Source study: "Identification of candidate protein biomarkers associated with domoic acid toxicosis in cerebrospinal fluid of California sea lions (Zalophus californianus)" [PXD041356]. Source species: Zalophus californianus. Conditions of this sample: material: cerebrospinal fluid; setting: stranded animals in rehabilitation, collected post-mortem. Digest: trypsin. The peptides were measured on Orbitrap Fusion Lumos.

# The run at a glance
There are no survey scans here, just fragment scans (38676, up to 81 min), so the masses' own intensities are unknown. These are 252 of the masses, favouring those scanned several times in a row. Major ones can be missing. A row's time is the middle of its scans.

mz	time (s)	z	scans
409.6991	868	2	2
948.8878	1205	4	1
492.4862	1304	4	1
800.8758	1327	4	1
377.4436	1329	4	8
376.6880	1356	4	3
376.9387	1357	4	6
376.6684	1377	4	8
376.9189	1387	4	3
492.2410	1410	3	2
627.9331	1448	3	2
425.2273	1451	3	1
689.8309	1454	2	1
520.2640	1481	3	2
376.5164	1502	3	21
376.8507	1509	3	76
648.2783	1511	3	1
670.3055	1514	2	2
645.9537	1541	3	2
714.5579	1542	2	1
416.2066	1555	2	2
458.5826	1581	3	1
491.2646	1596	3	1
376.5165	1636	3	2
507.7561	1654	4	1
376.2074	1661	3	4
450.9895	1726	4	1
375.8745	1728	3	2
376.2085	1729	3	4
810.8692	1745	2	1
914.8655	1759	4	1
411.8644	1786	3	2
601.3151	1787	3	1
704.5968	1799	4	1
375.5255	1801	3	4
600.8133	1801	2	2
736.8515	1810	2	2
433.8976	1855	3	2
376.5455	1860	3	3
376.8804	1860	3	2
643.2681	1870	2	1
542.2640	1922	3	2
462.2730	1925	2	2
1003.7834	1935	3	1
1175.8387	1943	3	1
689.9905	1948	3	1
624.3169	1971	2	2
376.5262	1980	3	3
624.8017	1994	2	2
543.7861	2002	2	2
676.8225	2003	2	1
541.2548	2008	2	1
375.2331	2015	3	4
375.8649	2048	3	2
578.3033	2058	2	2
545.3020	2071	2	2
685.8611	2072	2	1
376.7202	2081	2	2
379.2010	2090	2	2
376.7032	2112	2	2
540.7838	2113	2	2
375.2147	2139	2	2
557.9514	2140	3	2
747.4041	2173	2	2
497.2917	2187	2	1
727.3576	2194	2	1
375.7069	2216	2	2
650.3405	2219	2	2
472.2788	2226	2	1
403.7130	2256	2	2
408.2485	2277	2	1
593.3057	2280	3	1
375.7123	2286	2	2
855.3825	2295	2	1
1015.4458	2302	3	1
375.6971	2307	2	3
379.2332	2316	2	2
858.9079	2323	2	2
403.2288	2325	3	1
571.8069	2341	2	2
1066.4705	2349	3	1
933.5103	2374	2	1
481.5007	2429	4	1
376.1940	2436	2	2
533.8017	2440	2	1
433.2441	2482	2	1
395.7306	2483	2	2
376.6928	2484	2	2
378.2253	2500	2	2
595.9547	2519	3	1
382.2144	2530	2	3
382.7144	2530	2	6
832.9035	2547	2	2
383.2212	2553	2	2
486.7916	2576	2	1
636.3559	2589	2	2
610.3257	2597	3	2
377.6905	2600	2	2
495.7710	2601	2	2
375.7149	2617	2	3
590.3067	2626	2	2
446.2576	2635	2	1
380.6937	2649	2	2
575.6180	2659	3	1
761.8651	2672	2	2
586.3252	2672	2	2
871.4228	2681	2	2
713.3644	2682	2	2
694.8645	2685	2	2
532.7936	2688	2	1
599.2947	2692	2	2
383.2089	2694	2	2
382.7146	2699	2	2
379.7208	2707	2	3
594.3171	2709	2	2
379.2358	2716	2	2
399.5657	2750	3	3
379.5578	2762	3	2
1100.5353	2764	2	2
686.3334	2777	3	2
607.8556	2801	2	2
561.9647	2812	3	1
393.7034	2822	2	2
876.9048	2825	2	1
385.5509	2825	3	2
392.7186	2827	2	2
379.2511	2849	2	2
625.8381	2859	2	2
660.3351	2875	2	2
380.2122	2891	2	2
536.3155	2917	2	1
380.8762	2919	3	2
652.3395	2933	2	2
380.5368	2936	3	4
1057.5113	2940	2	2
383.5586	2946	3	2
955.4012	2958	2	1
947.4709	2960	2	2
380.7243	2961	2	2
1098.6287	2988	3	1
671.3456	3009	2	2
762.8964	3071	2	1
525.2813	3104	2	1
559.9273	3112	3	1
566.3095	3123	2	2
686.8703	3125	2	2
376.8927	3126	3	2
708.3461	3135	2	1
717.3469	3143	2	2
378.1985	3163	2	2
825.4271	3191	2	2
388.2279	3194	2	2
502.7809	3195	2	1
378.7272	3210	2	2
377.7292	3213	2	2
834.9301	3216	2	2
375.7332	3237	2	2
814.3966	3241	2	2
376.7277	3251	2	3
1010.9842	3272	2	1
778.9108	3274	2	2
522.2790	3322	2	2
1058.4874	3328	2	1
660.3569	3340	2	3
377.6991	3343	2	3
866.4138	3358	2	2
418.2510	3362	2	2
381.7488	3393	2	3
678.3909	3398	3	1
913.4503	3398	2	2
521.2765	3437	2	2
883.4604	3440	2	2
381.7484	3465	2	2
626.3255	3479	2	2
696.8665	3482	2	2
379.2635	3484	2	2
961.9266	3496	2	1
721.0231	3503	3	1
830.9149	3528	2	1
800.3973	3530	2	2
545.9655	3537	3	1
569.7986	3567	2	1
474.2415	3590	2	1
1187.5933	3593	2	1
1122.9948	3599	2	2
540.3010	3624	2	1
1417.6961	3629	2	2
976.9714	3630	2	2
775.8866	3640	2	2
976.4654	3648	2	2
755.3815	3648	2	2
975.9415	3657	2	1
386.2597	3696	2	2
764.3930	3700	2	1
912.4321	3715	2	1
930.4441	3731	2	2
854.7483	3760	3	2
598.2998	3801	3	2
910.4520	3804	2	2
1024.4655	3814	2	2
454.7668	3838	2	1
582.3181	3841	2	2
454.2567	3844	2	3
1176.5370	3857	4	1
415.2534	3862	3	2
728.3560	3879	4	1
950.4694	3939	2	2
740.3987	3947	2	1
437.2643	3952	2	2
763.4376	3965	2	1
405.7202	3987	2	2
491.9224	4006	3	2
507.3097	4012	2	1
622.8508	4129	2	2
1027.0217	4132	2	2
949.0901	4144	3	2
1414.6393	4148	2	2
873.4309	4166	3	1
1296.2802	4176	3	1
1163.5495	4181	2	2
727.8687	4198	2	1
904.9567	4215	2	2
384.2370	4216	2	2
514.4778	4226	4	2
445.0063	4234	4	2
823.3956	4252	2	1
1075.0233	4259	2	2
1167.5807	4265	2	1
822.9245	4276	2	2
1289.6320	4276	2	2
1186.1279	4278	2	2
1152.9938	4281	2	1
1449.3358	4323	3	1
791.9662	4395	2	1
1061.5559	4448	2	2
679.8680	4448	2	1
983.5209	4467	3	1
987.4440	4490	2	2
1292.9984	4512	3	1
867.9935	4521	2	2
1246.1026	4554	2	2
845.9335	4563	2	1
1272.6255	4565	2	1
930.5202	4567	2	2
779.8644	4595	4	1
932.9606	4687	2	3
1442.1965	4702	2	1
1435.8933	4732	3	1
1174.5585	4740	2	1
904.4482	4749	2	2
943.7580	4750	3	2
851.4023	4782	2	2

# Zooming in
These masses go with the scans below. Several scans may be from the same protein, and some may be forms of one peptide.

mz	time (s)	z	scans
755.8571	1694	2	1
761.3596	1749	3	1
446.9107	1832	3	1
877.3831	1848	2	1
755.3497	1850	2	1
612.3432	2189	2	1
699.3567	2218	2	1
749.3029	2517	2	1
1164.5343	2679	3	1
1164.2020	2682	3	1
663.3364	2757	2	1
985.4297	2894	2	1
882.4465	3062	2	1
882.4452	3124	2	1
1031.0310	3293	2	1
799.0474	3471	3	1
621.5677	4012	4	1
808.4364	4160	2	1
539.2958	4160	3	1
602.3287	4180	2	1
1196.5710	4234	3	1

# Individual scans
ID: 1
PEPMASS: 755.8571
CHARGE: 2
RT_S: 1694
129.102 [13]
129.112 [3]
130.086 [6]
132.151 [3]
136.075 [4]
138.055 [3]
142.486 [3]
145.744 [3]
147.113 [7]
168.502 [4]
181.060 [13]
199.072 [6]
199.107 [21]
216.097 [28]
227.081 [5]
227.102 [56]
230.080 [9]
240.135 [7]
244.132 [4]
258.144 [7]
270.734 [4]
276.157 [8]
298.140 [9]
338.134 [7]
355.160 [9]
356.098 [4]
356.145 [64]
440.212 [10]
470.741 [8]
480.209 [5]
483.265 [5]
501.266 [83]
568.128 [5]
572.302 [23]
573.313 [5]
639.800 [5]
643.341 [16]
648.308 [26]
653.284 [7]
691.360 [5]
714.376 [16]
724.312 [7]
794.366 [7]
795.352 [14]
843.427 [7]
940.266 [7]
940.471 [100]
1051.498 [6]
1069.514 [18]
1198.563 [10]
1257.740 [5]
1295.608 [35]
Possible sequences:
- SQPEEPEAAAPQEK | 0.99
Source protein: Amphiphysin (AMPH, A0A6P9F0J4)
Fragment annotation: y9 940.47, y4 501.27, PEE internal 356.15, PE internal 227.10, y12 1295.61, b2 216.10, y12++ 648.31, y5 572.30, PE-CO internal 199.11, y10 1069.51, y6 643.34, y7 714.38, y1-H2O 129.10, PEAAA internal 440.21, y11 1198.56, QPE internal 355.16, PEA internal 298.14, y2 276.16, y9++ 470.74, y8 843.43, PEE-H2O internal 338.13, AAP internal 240.14, y1 147.11, y2-H2O 258.14, y10-H2O 1051.50, y1-NH3 130.09, b2-NH3 199.07, y12-NH3++ 639.80

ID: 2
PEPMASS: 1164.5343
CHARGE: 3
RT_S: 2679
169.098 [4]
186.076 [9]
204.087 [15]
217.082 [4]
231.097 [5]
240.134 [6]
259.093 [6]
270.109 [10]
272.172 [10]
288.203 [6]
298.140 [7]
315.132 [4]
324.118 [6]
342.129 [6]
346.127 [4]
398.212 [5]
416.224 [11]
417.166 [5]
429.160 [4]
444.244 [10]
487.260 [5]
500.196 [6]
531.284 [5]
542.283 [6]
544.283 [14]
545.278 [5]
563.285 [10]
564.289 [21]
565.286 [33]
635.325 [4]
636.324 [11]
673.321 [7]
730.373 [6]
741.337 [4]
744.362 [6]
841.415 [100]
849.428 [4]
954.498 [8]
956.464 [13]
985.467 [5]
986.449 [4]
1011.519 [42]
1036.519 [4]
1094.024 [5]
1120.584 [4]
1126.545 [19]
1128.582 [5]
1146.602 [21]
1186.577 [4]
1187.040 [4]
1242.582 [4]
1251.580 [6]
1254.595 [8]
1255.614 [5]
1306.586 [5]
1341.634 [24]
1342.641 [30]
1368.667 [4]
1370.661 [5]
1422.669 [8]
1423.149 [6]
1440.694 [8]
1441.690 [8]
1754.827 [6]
Possible sequences:
- ASEETESQQQWDTSKGEQVSQN(deam)GLPAEQGSPR via the M+2 peak | 0.90
Source protein: Spectrin beta chain (SPTBN1, A0A6J2FE33)
Fragment annotation: y8 841.42, y10 1011.52, y13 M+1 1342.64, y13 1341.63, y11 1126.55, y5 544.28, y4 416.22, b3-H2O 270.11, y2 272.17, y14 M+1 1441.69, y12 1254.60, y14 1440.69, y9 954.50, PAE internal 298.14, y6 673.32, y17 1754.83, y7 744.36, EE internal 259.09, b5-H2O 500.20, b4 417.17, ET internal 231.10, y4-H2O 398.21, SE internal 217.08, PA internal 169.10, SEE internal 346.13

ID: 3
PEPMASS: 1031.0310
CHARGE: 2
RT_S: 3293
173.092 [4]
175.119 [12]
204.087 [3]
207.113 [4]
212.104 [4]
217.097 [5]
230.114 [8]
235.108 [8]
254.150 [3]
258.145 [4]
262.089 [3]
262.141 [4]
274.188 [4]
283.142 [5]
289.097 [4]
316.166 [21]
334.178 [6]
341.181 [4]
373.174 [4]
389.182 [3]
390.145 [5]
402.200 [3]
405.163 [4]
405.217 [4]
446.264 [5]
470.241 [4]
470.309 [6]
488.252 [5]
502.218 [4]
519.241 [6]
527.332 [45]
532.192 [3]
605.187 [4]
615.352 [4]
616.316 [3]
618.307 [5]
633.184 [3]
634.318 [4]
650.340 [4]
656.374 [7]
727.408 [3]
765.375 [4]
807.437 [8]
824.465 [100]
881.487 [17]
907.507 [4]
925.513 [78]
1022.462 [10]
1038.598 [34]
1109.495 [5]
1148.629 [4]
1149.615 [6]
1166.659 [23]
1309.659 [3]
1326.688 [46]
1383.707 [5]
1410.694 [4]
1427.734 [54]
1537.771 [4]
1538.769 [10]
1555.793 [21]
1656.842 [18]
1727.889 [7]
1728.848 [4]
Possible sequences:
- FSVATQTC(cam)QITPAEGPVVR | 0.99
Source protein: Thiol proteinase inhibitor (KNG1, A0A6J2CFX9)
Fragment annotation: y8 824.47, y9 925.51, y13 1427.73, y12 1326.69, y5 527.33, y10 1038.60, y11 1166.66, y14 1555.79, b3-H2O 316.17, y15 1656.84, y1 175.12, y14-NH3 1538.77, TQ internal 230.11, b2 235.11, y8-NH3 807.44, y6 656.37, y16 1727.89, y4 470.31, b3 334.18, QTC(cam) internal 390.15, b2-H2O 217.10, b5-H2O 488.25, b4 405.22, SVA internal 258.15, AT internal 173.09, TQ-H2O internal 212.10, y2 274.19, y14-H2O 1537.77, y13-NH3 1410.69, C(cam)Q internal 289.10, y9-H2O 907.51, b6 634.32, a2 207.11, ATQT internal 402.20, y7 727.41, TC(cam) internal 262.09, GPV internal 254.15, b6-H2O 616.32, y12-NH3 1309.66

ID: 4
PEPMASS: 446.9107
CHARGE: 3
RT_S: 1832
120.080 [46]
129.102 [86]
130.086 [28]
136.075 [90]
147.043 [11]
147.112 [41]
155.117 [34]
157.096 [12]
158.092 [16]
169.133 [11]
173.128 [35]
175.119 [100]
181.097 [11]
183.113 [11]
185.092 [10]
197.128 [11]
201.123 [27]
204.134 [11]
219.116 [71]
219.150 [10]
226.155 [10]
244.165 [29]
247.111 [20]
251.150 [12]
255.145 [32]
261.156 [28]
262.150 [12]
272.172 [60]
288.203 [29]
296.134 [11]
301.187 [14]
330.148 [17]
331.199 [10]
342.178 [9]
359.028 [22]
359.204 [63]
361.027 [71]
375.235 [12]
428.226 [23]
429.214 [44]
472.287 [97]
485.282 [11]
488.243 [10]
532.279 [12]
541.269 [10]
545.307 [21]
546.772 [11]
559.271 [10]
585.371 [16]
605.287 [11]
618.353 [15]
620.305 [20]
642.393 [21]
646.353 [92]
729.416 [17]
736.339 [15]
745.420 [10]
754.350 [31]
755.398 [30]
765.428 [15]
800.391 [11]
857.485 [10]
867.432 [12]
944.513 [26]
Possible sequences:
- VGTHSQSGLLSPR | 0.99
Source protein: Palmitoyl thioesterase CPT1C (CPT1C, A0A6J2F443)
Fragment annotation: y1 175.12, y4 472.29, a2 129.10, y3 359.20, y2 272.17, y2-NH3 255.15, b8 754.35, y9 944.51, y6 642.39, y5 585.37, y1-NH3 158.09, b8-H2O 736.34, b2 157.10, b9 867.43, GTH internal 296.13, y8 857.49, y3-NH3 342.18

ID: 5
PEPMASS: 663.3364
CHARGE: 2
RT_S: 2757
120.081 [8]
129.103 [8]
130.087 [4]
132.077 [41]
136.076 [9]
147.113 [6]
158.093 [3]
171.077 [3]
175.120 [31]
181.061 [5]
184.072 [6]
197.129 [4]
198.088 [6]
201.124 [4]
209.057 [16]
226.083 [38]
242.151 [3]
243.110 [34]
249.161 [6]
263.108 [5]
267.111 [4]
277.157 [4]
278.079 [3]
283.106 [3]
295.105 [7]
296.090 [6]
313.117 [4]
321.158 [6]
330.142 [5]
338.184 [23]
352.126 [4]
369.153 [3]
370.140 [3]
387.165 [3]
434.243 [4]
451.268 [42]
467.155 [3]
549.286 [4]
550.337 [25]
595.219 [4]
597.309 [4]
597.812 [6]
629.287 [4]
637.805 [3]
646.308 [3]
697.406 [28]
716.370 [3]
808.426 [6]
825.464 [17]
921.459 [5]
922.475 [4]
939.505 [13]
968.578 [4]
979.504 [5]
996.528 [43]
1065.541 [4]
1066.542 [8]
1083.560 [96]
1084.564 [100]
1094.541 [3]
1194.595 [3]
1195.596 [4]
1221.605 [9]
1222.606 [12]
Possible sequences:
- NQSGNQFVLYR | 0.99
Source protein: Thiol proteinase inhibitor (KNG1, A0A6J2CFX9)
Fragment annotation: y9 M+1 1084.56, y9 1083.56, y8 996.53, y3 451.27, b2-NH3 226.08, b2 243.11, y1 175.12, y5 697.41, y4 550.34, y2 338.18, y6 825.46, y7 939.51, Imm-Y 136.08, Imm-F 120.08, y9-NH3 1066.54, y2-NH3 321.16, LY-CO internal 249.16, y10-H2O++ M+1 597.81, y8-NH3 979.50, b3 330.14, LY internal 277.16, y10-H2O++ 597.31, y7-NH3 922.48, y10-NH3 M+1 1195.60, y3-NH3 434.24, b3-NH3 313.12, y1-NH3 158.09, b4 387.17, y10-NH3 1194.60, b4-NH3 370.14, b4-H2O 369.15

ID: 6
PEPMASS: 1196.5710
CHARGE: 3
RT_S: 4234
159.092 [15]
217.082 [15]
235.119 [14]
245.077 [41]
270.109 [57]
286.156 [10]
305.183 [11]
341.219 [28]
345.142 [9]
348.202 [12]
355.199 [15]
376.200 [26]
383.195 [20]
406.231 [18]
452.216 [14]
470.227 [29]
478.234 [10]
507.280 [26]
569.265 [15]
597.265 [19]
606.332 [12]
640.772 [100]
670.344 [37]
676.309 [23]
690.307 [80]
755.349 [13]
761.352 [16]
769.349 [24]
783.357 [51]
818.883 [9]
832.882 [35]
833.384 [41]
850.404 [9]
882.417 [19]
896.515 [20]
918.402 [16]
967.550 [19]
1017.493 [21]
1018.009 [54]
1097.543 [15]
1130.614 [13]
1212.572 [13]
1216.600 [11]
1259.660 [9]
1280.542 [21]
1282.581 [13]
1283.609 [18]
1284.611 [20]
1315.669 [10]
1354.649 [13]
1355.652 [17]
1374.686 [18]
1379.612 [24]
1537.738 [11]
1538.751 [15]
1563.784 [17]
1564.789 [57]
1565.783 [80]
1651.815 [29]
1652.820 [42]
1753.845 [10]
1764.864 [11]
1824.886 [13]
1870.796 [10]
Possible sequences: none found

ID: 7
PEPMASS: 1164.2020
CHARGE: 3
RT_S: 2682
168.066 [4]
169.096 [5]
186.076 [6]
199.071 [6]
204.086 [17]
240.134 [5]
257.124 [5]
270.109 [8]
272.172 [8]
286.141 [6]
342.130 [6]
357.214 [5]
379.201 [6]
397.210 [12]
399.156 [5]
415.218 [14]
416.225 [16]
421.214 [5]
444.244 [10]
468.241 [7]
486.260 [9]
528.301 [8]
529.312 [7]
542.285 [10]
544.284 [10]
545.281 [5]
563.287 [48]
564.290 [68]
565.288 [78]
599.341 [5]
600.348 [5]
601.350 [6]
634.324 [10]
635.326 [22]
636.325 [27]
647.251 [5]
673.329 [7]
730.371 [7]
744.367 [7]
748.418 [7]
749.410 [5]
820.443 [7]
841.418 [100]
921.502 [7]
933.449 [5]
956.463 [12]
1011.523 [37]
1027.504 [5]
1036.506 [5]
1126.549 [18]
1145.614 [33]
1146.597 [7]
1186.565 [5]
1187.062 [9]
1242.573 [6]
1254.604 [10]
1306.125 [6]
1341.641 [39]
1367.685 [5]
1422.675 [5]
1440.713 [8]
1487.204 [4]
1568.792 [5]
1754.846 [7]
Possible sequences:
- ASEETESQQQWDTSKGEQVSQN(deam)GLPAEQGSPR via the M+1 peak | 0.90
Source protein: Spectrin beta chain (SPTBN1, A0A6J2FE33)
Fragment annotation: y8 841.42, y13 1341.64, y10 1011.52, y11 1126.55, y4 416.23, y5 544.28, y12 1254.60, y22++ M+1 1187.06, b3-H2O 270.11, y2 272.17, y14 1440.71, y6 673.33, y7 744.37, y17 1754.85, N(deam)GL internal 286.14, y22++ 1186.57, b6 647.25, y8++ 421.21, y18-NH3++ 933.45, y20-NH3++ 1027.50, b4-H2O 399.16

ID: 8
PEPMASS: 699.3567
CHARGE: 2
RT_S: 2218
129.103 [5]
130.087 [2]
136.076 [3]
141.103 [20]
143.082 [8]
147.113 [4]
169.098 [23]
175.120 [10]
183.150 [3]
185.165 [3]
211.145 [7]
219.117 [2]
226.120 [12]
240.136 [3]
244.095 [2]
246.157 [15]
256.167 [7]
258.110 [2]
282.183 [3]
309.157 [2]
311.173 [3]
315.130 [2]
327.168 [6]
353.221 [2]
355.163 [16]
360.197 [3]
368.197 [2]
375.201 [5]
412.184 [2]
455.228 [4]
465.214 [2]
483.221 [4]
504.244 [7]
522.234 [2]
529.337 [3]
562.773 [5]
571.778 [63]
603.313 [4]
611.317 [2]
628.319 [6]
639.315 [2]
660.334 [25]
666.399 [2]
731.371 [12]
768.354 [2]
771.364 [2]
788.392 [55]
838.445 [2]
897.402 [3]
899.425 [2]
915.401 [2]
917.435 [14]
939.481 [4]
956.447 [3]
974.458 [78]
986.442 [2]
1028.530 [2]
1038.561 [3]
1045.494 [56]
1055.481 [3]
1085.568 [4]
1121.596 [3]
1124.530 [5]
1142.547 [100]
Possible sequences:
- AALPAGEGAGVEEAR | 0.99
Source protein: Amphiphysin (AMPH, A0A6P9F0J4)
Fragment annotation: y12 1142.55, y10 974.46, y12++ 571.78, y11 1045.49, y8 788.39, y6 660.33, PA internal 169.10, PA-CO internal 141.10, PAGE internal 355.16, y2 246.16, y9 917.44, y7 731.37, PAG internal 226.12, y1 175.12, b2 143.08, y4 504.24, LP internal 211.15, b3 256.17, y13++ 628.32, y3 375.20, y12-H2O++ 562.77, y12-H2O 1124.53, y5 603.31, PAGEGA internal 483.22, y10-H2O 956.45, ALP internal 282.18, LP-CO internal 183.15, y9-H2O 899.43, AGE internal 258.11, b4 353.22, y8-NH3 771.36, PAGEG internal 412.18, GEG internal 244.10, AGEG internal 315.13

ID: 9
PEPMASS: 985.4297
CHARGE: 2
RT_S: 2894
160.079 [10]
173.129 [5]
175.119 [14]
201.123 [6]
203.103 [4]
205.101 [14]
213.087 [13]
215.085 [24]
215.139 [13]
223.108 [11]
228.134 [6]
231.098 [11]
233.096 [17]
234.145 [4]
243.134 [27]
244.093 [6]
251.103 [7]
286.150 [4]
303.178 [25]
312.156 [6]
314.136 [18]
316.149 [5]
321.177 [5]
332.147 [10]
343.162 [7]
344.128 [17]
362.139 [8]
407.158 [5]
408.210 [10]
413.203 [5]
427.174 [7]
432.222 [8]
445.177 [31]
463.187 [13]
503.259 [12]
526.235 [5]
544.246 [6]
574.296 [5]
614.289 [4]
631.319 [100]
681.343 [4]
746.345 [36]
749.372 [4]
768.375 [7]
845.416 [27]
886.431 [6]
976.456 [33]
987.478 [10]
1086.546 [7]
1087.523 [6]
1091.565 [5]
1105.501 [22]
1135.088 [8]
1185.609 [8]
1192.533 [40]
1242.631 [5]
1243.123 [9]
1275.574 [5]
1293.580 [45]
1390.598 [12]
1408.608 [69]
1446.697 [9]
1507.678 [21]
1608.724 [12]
Possible sequences:
- MTETVDTSEMVN(deam)GAAEQR | 0.99
Source protein: Spectrin beta chain (SPTBN1, A0A6J2FE33)
Fragment annotation: y6 631.32, y13 1408.61, y12 1293.58, y11 1192.53, y7 746.35, y9 976.46, b4-H2O 445.18, y8 845.42, y2 303.18, b2-H2O 215.09, y10 1105.50, y14 1507.68, TET-H2O internal 314.14, b3-H2O 344.13, b2 233.10, y1 175.12, a2 205.10, TE-H2O internal 213.09, b4 463.19, y13-H2O 1390.60, y4 503.26, y15 1608.72, TE internal 231.10, TET internal 332.15, b3 362.14, y3 432.22, VN(deam)GA internal 343.16, b5-H2O 544.25, TV internal 201.12, N(deam)GA internal 244.09, y5 574.30, TV-CO internal 173.13, y12-H2O 1275.57, TVD internal 316.15, y6-NH3 614.29, y2-NH3 286.15, TE-CO internal 203.10

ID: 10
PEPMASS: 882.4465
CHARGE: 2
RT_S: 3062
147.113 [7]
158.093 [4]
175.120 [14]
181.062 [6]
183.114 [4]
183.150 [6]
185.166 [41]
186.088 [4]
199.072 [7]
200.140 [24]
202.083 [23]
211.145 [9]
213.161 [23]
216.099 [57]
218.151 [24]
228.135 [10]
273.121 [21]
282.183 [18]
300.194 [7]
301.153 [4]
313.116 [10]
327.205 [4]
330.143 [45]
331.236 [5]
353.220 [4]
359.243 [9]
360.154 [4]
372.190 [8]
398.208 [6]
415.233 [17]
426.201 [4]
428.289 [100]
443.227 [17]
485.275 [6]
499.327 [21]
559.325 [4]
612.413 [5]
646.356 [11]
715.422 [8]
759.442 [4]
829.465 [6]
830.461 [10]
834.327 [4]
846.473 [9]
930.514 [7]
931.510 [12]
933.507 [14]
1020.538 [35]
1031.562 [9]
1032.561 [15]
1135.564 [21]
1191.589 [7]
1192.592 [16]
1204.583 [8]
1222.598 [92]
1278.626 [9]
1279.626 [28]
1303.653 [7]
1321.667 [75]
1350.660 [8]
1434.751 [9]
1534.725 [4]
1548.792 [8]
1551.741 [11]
Possible sequences:
- SQNIVSDSSSLSAEAIR | 0.99
Source protein: Spectrin beta chain (SPTBN1, A0A6J2FE33)
Fragment annotation: y12 1222.60, y13 1321.67, b2 216.10, b3 330.14, IV-CO internal 185.17, y10 1020.54, NI-CO internal 200.14, IV internal 213.16, y11 1135.56, IVS-H2O internal 282.18, b4 443.23, a4 415.23, y9 933.51, y1 175.12, y6 646.36, b3-NH3 313.12, NI internal 228.14, y14 1434.75, y8 846.47, y3 359.24, y12-H2O 1204.58, y15 1548.79, b2-NH3 199.07, y13-H2O 1303.65, IVS internal 300.19, NIV internal 327.21, y7 759.44, y5 559.33, b4-NH3 426.20, y1-NH3 158.09

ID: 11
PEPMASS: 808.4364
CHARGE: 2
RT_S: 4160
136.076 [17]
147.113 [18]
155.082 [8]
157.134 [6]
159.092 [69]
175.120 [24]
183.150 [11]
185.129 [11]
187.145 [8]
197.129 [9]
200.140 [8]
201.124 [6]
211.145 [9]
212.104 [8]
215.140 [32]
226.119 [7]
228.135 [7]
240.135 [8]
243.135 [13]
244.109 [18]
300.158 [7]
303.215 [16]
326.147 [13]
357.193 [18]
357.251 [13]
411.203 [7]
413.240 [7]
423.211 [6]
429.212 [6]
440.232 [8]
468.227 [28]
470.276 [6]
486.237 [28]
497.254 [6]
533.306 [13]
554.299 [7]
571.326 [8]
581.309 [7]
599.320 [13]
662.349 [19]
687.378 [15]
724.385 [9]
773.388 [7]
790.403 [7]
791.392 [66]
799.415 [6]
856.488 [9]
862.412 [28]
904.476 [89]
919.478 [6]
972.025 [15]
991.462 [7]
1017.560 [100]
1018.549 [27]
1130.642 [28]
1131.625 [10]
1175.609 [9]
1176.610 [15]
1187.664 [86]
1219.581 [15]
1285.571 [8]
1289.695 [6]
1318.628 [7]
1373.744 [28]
Possible sequences:
- ELWGLLIEETEKR | 0.90
Source protein: Spectrin beta chain (SPTBN1, A0A6J2FE33)
Fragment annotation: y8 1017.56, y7 904.48, y10 1187.66, Imm-W 159.09, y6 791.39, a2 215.14, b4-H2O 468.23, b4 486.24, y9 1130.64, y11 1373.74, y1 175.12, y5 662.35, WG internal 244.11, LWG internal 357.19, y2 303.22, y11++ 687.38, b5 599.32, b2 243.14, y4 533.31, a5 571.33, y6-H2O 773.39, b5-H2O 581.31, b3-H2O 411.20, b3 429.21, LWGL internal 470.28

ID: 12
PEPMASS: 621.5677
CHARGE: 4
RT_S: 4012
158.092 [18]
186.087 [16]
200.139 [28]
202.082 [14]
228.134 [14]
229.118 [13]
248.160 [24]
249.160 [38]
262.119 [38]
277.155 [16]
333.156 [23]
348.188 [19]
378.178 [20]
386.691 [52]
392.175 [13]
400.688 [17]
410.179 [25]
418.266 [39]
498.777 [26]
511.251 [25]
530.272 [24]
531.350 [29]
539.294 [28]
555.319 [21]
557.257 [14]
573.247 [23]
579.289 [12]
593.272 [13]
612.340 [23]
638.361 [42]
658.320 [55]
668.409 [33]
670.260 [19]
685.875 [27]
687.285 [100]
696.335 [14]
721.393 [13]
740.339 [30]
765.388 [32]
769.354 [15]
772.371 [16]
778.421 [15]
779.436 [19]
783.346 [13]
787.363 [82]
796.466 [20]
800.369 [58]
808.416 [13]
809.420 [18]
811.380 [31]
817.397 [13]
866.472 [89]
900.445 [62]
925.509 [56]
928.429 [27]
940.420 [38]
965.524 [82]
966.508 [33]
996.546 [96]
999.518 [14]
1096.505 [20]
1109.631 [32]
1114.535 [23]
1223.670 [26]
Possible sequences:
- SNAHYNLQNAFNLAEQHLGLTK | 0.99
Source protein: Spectrin beta chain (SPTBN1, A0A6J2FE33)
Fragment annotation: b6 687.29, y9 996.55, b7 800.37, y8 925.51, y4 418.27, FN internal 262.12, y6 668.41, y10 1109.63, y5 531.35, NL-CO internal 200.14, b8 928.43, y12++ 685.88, y9++ 498.78, y11 1223.67, b4 410.18, y2 248.16, b5 573.25, y11++ 612.34, NAF internal 333.16, y10++ 555.32, y7 796.47, b6-NH3 670.26, y7-NH3 779.44, NA-CO internal 158.09, b7++ 400.69, a7 772.37, NA internal 186.09, y14++ 778.42, NL internal 228.13, b10++ 557.26, b2 202.08, b7-NH3 783.35, y13++ 721.39

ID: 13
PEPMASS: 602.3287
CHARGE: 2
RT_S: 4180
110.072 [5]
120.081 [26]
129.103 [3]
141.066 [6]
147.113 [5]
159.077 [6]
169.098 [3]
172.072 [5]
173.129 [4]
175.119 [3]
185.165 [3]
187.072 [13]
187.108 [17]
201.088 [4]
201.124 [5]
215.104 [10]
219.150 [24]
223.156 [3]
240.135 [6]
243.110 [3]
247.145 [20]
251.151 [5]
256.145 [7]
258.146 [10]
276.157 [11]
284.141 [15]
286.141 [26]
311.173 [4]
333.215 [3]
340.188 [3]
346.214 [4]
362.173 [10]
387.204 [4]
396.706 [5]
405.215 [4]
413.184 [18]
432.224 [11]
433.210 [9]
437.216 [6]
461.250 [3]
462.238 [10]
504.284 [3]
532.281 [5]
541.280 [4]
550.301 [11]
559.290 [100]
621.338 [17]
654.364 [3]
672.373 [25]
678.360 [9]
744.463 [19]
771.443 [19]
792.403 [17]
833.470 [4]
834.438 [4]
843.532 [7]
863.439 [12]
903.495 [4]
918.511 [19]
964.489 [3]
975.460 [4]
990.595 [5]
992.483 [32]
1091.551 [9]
Possible sequences:
- ADVFVIPWEK | 0.99
Source protein: Thiol proteinase inhibitor (KNG1, A0A6J2CFX9)
Fragment annotation: y4 559.29, Imm-F 120.08, b3 286.14, y5 672.37, VF-CO internal 219.15, VF internal 247.15, y6 771.44, y7 918.51, PWE internal 413.18, DV-CO internal 187.11, PW internal 284.14, b2 187.07, y2 276.16, y3 462.24, DV internal 215.10, a3 258.15, DVF internal 362.17, b4 433.21, PW-CO internal 256.15, a2 159.08, y1 147.11, b5 532.28, VFV internal 346.21, y4-H2O 541.28, a4 405.22, y5-H2O 654.36, y1-H2O 129.10, a5 504.28

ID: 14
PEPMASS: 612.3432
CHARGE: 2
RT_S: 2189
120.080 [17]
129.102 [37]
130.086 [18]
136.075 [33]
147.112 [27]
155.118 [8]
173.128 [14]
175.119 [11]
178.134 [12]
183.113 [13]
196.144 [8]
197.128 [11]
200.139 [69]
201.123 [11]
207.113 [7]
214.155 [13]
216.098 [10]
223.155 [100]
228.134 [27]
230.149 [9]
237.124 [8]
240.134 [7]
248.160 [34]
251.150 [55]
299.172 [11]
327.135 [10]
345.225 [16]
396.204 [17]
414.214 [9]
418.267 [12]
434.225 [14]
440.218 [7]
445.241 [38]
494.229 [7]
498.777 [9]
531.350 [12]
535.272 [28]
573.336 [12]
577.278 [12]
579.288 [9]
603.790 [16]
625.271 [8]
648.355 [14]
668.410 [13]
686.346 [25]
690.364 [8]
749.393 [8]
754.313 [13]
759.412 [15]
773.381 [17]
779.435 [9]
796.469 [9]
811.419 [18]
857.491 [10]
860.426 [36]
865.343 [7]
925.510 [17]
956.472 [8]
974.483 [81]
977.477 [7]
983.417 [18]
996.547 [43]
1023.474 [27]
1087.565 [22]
Compared with scan 12, the neutral mass is about 1259.57 Da lighter. The peaks in common include that scan's y2, y4, y5, y6, y7, y8, y9 and y9++.
Possible sequences:
- NLAEQHLGLTK | 0.99
Source protein: Spectrin beta chain (SPTBN1, A0A6J2FE33)
Fragment annotation: a2 200.14, y9 996.55, y1-H2O 129.10, y2 248.16, y1 147.11, b2 228.13, y1-NH3 130.09, y8 925.51, y6 668.41, y5 531.35, y4 418.27, b3 299.17, y2-H2O 230.15, y9++ 498.78, y7-NH3 779.44, y7 796.47

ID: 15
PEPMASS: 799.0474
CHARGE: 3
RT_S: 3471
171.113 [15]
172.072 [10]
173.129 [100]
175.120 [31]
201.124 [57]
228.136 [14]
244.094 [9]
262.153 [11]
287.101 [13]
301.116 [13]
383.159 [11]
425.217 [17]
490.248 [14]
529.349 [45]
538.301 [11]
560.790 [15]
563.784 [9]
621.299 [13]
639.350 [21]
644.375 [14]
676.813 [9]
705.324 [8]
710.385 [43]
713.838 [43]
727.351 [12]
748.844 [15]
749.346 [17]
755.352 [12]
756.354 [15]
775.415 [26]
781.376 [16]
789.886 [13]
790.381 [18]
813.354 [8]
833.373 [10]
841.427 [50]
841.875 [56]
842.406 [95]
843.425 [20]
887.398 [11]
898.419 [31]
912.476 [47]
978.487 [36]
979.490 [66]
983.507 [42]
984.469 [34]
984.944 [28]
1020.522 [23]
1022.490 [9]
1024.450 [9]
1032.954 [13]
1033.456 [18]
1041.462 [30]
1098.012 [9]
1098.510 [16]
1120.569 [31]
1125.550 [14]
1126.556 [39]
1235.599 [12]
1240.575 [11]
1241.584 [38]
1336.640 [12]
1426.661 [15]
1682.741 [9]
Possible sequences:
- SLLNGDIGEC(cam)TDHAHMDLQLR | 0.99
Source protein: Thiol proteinase inhibitor (KNG1, A0A6J2CFX9)
Fragment annotation: a2 173.13, b2 201.12, y14++ 841.88, y7 912.48, y4 529.35, y8 983.51, y9 1120.57, y1 175.12, y15++ 898.42, y18++ 1041.46, y6 775.42, y18-NH3++ M+1 1033.46, y12++ M+1 749.35, y19++ M+1 1098.51, y9++ 560.79, y12++ 748.84, y5 644.38, NGD internal 287.10, y18-NH3++ 1032.95, y10 1235.60, y11 1336.64, NG internal 172.07, y19++ 1098.01, y14 1682.74
Likely interfering peptide: GLGQDFHMATLYSR/2 at m/z 798.39, with b2 171.11, b3 228.14, y2 262.15, y3 425.22, y4 538.30, y5 639.35, y6 710.39, b7 755.35, y7 841.43, y8 978.49, y9 1125.55, y10 1240.58

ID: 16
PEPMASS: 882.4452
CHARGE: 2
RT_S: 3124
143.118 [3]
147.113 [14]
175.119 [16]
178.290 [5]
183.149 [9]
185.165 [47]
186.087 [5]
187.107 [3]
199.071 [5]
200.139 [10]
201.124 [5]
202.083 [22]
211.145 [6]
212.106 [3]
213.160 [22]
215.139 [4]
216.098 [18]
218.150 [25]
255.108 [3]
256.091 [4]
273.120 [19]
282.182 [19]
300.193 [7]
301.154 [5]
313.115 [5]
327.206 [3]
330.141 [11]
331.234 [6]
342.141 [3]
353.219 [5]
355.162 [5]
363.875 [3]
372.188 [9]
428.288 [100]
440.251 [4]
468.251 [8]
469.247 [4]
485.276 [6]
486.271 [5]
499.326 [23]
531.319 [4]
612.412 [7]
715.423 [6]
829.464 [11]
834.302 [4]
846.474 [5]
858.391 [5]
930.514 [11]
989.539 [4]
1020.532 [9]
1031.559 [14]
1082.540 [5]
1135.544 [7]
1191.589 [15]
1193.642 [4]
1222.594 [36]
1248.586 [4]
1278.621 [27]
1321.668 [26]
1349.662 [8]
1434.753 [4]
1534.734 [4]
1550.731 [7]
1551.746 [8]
The same precursor as scan 10. Recurring here: scan 10's b3, y1, y8, y10, y11, y12, y13 and y14.
Possible sequences:
- SQNIVSDSSSLSAEAIR | 0.99
Source protein: Spectrin beta chain (SPTBN1, A0A6J2FE33)
Fragment annotation: y12 1222.59, y13 1321.67, IVS-H2O internal 282.18, b2 216.10, y1 175.12, b3 330.14, y10 1020.53, y11 1135.54, IVS internal 300.19, b3-NH3 313.12, y8 846.47, b2-NH3 199.07, y14 1434.75, NIV internal 327.21

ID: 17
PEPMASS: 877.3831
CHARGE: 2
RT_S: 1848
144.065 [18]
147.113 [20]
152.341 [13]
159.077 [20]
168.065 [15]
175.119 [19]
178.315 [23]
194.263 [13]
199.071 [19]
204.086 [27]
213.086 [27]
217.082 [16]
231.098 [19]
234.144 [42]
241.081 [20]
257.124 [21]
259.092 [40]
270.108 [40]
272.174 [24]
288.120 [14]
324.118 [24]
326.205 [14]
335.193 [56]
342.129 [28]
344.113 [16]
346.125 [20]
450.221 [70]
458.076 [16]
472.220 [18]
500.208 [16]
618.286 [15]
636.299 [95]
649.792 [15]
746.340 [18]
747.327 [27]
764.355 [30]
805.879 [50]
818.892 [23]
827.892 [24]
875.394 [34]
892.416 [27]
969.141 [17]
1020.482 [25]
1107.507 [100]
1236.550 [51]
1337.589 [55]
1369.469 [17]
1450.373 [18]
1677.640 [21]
Possible sequences:
- ASEETESQQQWDTSK | 0.99
Source protein: Spectrin beta chain (SPTBN1, A0A6J2FE33)
Fragment annotation: y9 1107.51, y5 636.30, y4 450.22, y3 335.19, y11 1337.59, y10 1236.55, y2 234.14, b3-H2O 270.11, EE internal 259.09, y7-NH3 875.39, y6 764.36, ET-H2O internal 213.09, y6-NH3 747.33, y7 892.42, y8 1020.48, QQ internal 257.12, y1 147.11, b2 159.08, EE-H2O internal 241.08, SEE internal 346.13, ET internal 231.10, SE-H2O internal 199.07, y6-H2O 746.34, SE internal 217.08, y5-H2O 618.29, b3 288.12

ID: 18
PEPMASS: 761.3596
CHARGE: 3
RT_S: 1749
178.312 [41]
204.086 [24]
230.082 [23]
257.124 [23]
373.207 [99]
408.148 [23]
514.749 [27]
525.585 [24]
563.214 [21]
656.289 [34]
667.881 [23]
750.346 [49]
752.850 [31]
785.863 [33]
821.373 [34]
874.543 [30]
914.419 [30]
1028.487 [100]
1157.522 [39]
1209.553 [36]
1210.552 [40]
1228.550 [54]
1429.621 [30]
Possible sequences:
- AAAGGQGQAAAAEAEPAKEDDPEK | 0.90
Source protein: hypoxia-inducible factor-proline dioxygenase (EGLN1, A0A6J2CQ12)
Fragment annotation: y9 1028.49, y3 373.21, y11 1228.55, y14++ 750.35, y11-H2O 1210.55, y10 1157.52, y16++ 821.37, PAKEDD internal 656.29, y15++ 785.86, y8-NH3 914.42, y9++ 514.75, GQA internal 257.12

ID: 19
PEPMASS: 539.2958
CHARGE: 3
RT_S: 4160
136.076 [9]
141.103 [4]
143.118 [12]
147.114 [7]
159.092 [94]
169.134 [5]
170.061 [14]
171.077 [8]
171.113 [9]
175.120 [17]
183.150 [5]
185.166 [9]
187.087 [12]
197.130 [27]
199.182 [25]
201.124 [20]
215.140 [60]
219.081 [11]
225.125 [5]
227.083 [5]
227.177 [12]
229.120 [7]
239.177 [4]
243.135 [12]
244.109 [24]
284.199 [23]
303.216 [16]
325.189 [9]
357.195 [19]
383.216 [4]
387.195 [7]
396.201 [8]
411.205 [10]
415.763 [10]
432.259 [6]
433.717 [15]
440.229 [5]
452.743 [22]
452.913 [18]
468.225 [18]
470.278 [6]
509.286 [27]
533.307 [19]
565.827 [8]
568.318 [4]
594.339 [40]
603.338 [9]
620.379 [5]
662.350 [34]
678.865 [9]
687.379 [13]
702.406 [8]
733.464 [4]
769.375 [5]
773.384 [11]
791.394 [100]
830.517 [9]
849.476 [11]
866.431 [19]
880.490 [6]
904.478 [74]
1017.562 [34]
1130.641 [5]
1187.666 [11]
Same neutral mass as scan 11, at another charge and at about the same time. Shared peaks include scan 11's y4, y5, y6, y7, y8, y9, y10 and y11++.
Possible sequences:
- ELWGLLIEETEKR | 0.99
Source protein: Spectrin beta chain (SPTBN1, A0A6J2FE33)
Fragment annotation: y6 791.39, Imm-W 159.09, y7 904.48, a2 215.14, y10++ 594.34, y8 1017.56, y5 662.35, y8++ 509.29, LL-CO internal 199.18, WG internal 244.11, GLL internal 284.20, y7++ 452.74, y4 533.31, LWG internal 357.20, b4-H2O 468.23, y1 175.12, y2 303.22, y11++ 687.38, b2 243.14, GL-CO internal 143.12, LL internal 227.18, y10 1187.67, y6-H2O 773.38, b3-H2O 411.21, GL internal 171.11, y11-NH3++ 678.87, y9++ 565.83, y6++ 396.20, y6-H2O++ 387.20, LWGL internal 470.28, y3 432.26, b2-H2O 225.13, y9 1130.64

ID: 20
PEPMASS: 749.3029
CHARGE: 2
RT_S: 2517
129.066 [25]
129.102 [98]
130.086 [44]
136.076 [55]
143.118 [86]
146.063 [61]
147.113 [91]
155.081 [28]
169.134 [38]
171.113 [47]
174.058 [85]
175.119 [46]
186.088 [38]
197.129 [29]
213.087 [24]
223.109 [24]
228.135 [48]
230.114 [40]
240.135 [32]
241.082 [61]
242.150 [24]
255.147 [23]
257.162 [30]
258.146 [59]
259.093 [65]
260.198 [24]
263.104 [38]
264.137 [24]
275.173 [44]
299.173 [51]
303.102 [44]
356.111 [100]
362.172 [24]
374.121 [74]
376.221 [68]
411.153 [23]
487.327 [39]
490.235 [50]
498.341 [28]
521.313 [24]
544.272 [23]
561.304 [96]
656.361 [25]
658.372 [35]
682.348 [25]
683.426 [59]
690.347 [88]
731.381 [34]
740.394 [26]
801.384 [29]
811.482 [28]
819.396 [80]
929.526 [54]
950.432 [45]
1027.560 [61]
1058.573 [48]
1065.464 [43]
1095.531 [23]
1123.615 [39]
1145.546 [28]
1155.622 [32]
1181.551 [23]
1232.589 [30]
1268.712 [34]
Possible sequences: no peptide assigned

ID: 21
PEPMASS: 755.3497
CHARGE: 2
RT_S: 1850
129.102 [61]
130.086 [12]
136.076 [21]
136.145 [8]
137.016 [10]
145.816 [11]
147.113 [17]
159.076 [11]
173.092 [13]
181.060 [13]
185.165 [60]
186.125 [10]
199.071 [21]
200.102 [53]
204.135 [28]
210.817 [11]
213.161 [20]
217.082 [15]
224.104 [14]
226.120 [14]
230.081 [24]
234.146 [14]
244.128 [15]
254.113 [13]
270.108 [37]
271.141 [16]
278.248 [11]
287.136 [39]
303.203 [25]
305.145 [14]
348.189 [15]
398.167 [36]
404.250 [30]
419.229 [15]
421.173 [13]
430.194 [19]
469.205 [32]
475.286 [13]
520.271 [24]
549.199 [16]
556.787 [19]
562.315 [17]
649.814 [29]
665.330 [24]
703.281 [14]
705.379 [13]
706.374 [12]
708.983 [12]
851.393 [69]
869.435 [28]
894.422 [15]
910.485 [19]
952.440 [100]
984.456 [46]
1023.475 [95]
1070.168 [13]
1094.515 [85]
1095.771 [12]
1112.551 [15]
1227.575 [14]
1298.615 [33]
Possible sequences:
- ESAQAATGECSATVGK | 0.99
Source protein: Thiol proteinase inhibitor (KNG1, A0A6J2CFX9)
Fragment annotation: y10 952.44, y11 1023.48, y12 1094.52, y9 851.39, y1-H2O 129.10, AQ internal 200.10, SAQ internal 287.14, b3-H2O 270.11, b4-H2O 398.17, b5-H2O 469.21, y4 404.25, y2 204.14, y3 303.20, y7 665.33, b2-H2O 199.07, y1 147.11, y6 562.32, AQA internal 271.14, AAT internal 244.13, b2 217.08, AAT-H2O internal 226.12, AT internal 173.09, y5 475.29, y1-NH3 130.09, SA internal 159.08, y2-H2O 186.13

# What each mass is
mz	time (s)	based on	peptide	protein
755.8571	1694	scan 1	SQPEEPEAAAPQEK	AMPH
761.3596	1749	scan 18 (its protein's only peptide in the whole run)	AAAGGQGQAAAAEAEPAKEDDPEK	EGLN1 (rests on one peptide)
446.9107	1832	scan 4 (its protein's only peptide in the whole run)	VGTHSQSGLLSPR	CPT1C (rests on one peptide)
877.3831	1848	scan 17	ASEETESQQQWDTSK	SPTBN1
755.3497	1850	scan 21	ESAQAATGECSATVGK	KNG1
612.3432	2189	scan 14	NLAEQHLGLTK	SPTBN1
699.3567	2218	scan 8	AALPAGEGAGVEEAR	AMPH
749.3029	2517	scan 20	unlabelled	-
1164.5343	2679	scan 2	ASEETESQQQWDTSKGEQVSQN(deam)GLPAEQGSPR via the M+2 peak	SPTBN1
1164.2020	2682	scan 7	ASEETESQQQWDTSKGEQVSQN(deam)GLPAEQGSPR via the M+1 peak	SPTBN1
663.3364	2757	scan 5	NQSGNQFVLYR	KNG1
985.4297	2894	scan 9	MTETVDTSEMVN(deam)GAAEQR	SPTBN1
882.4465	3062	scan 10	SQNIVSDSSSLSAEAIR	SPTBN1
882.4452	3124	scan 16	SQNIVSDSSSLSAEAIR	SPTBN1
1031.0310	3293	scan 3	FSVATQTC(cam)QITPAEGPVVR	KNG1
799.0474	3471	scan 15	SLLNGDIGEC(cam)TDHAHMDLQLR	KNG1
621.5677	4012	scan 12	SNAHYNLQNAFNLAEQHLGLTK	SPTBN1
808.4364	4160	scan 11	ELWGLLIEETEKR	SPTBN1
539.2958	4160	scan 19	ELWGLLIEETEKR	SPTBN1
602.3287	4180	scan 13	ADVFVIPWEK	KNG1
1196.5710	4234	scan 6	unlabelled	-

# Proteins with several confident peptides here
- Scans 1 and 8: 2 peptides of Amphiphysin (AMPH, A0A6P9F0J4). These scans cover residues 671-685 and 699-712 of its 860 residues.
- Scans 2, 7, 9, 10, 11, 12, 14, 16, 17 and 19: 7 peptides of Spectrin beta chain (SPTBN1, A0A6J2FE33). These scans cover residues 228-249, 1548-1564, 1572-1584 and 2109-2158 of its 2364 residues.
- Scans 3, 5, 13, 15 and 21: 5 peptides of Thiol proteinase inhibitor (KNG1, A0A6J2CFX9). These scans cover residues 47-57, 97-112, 118-136, 219-239 and 352-361 of its 622 residues.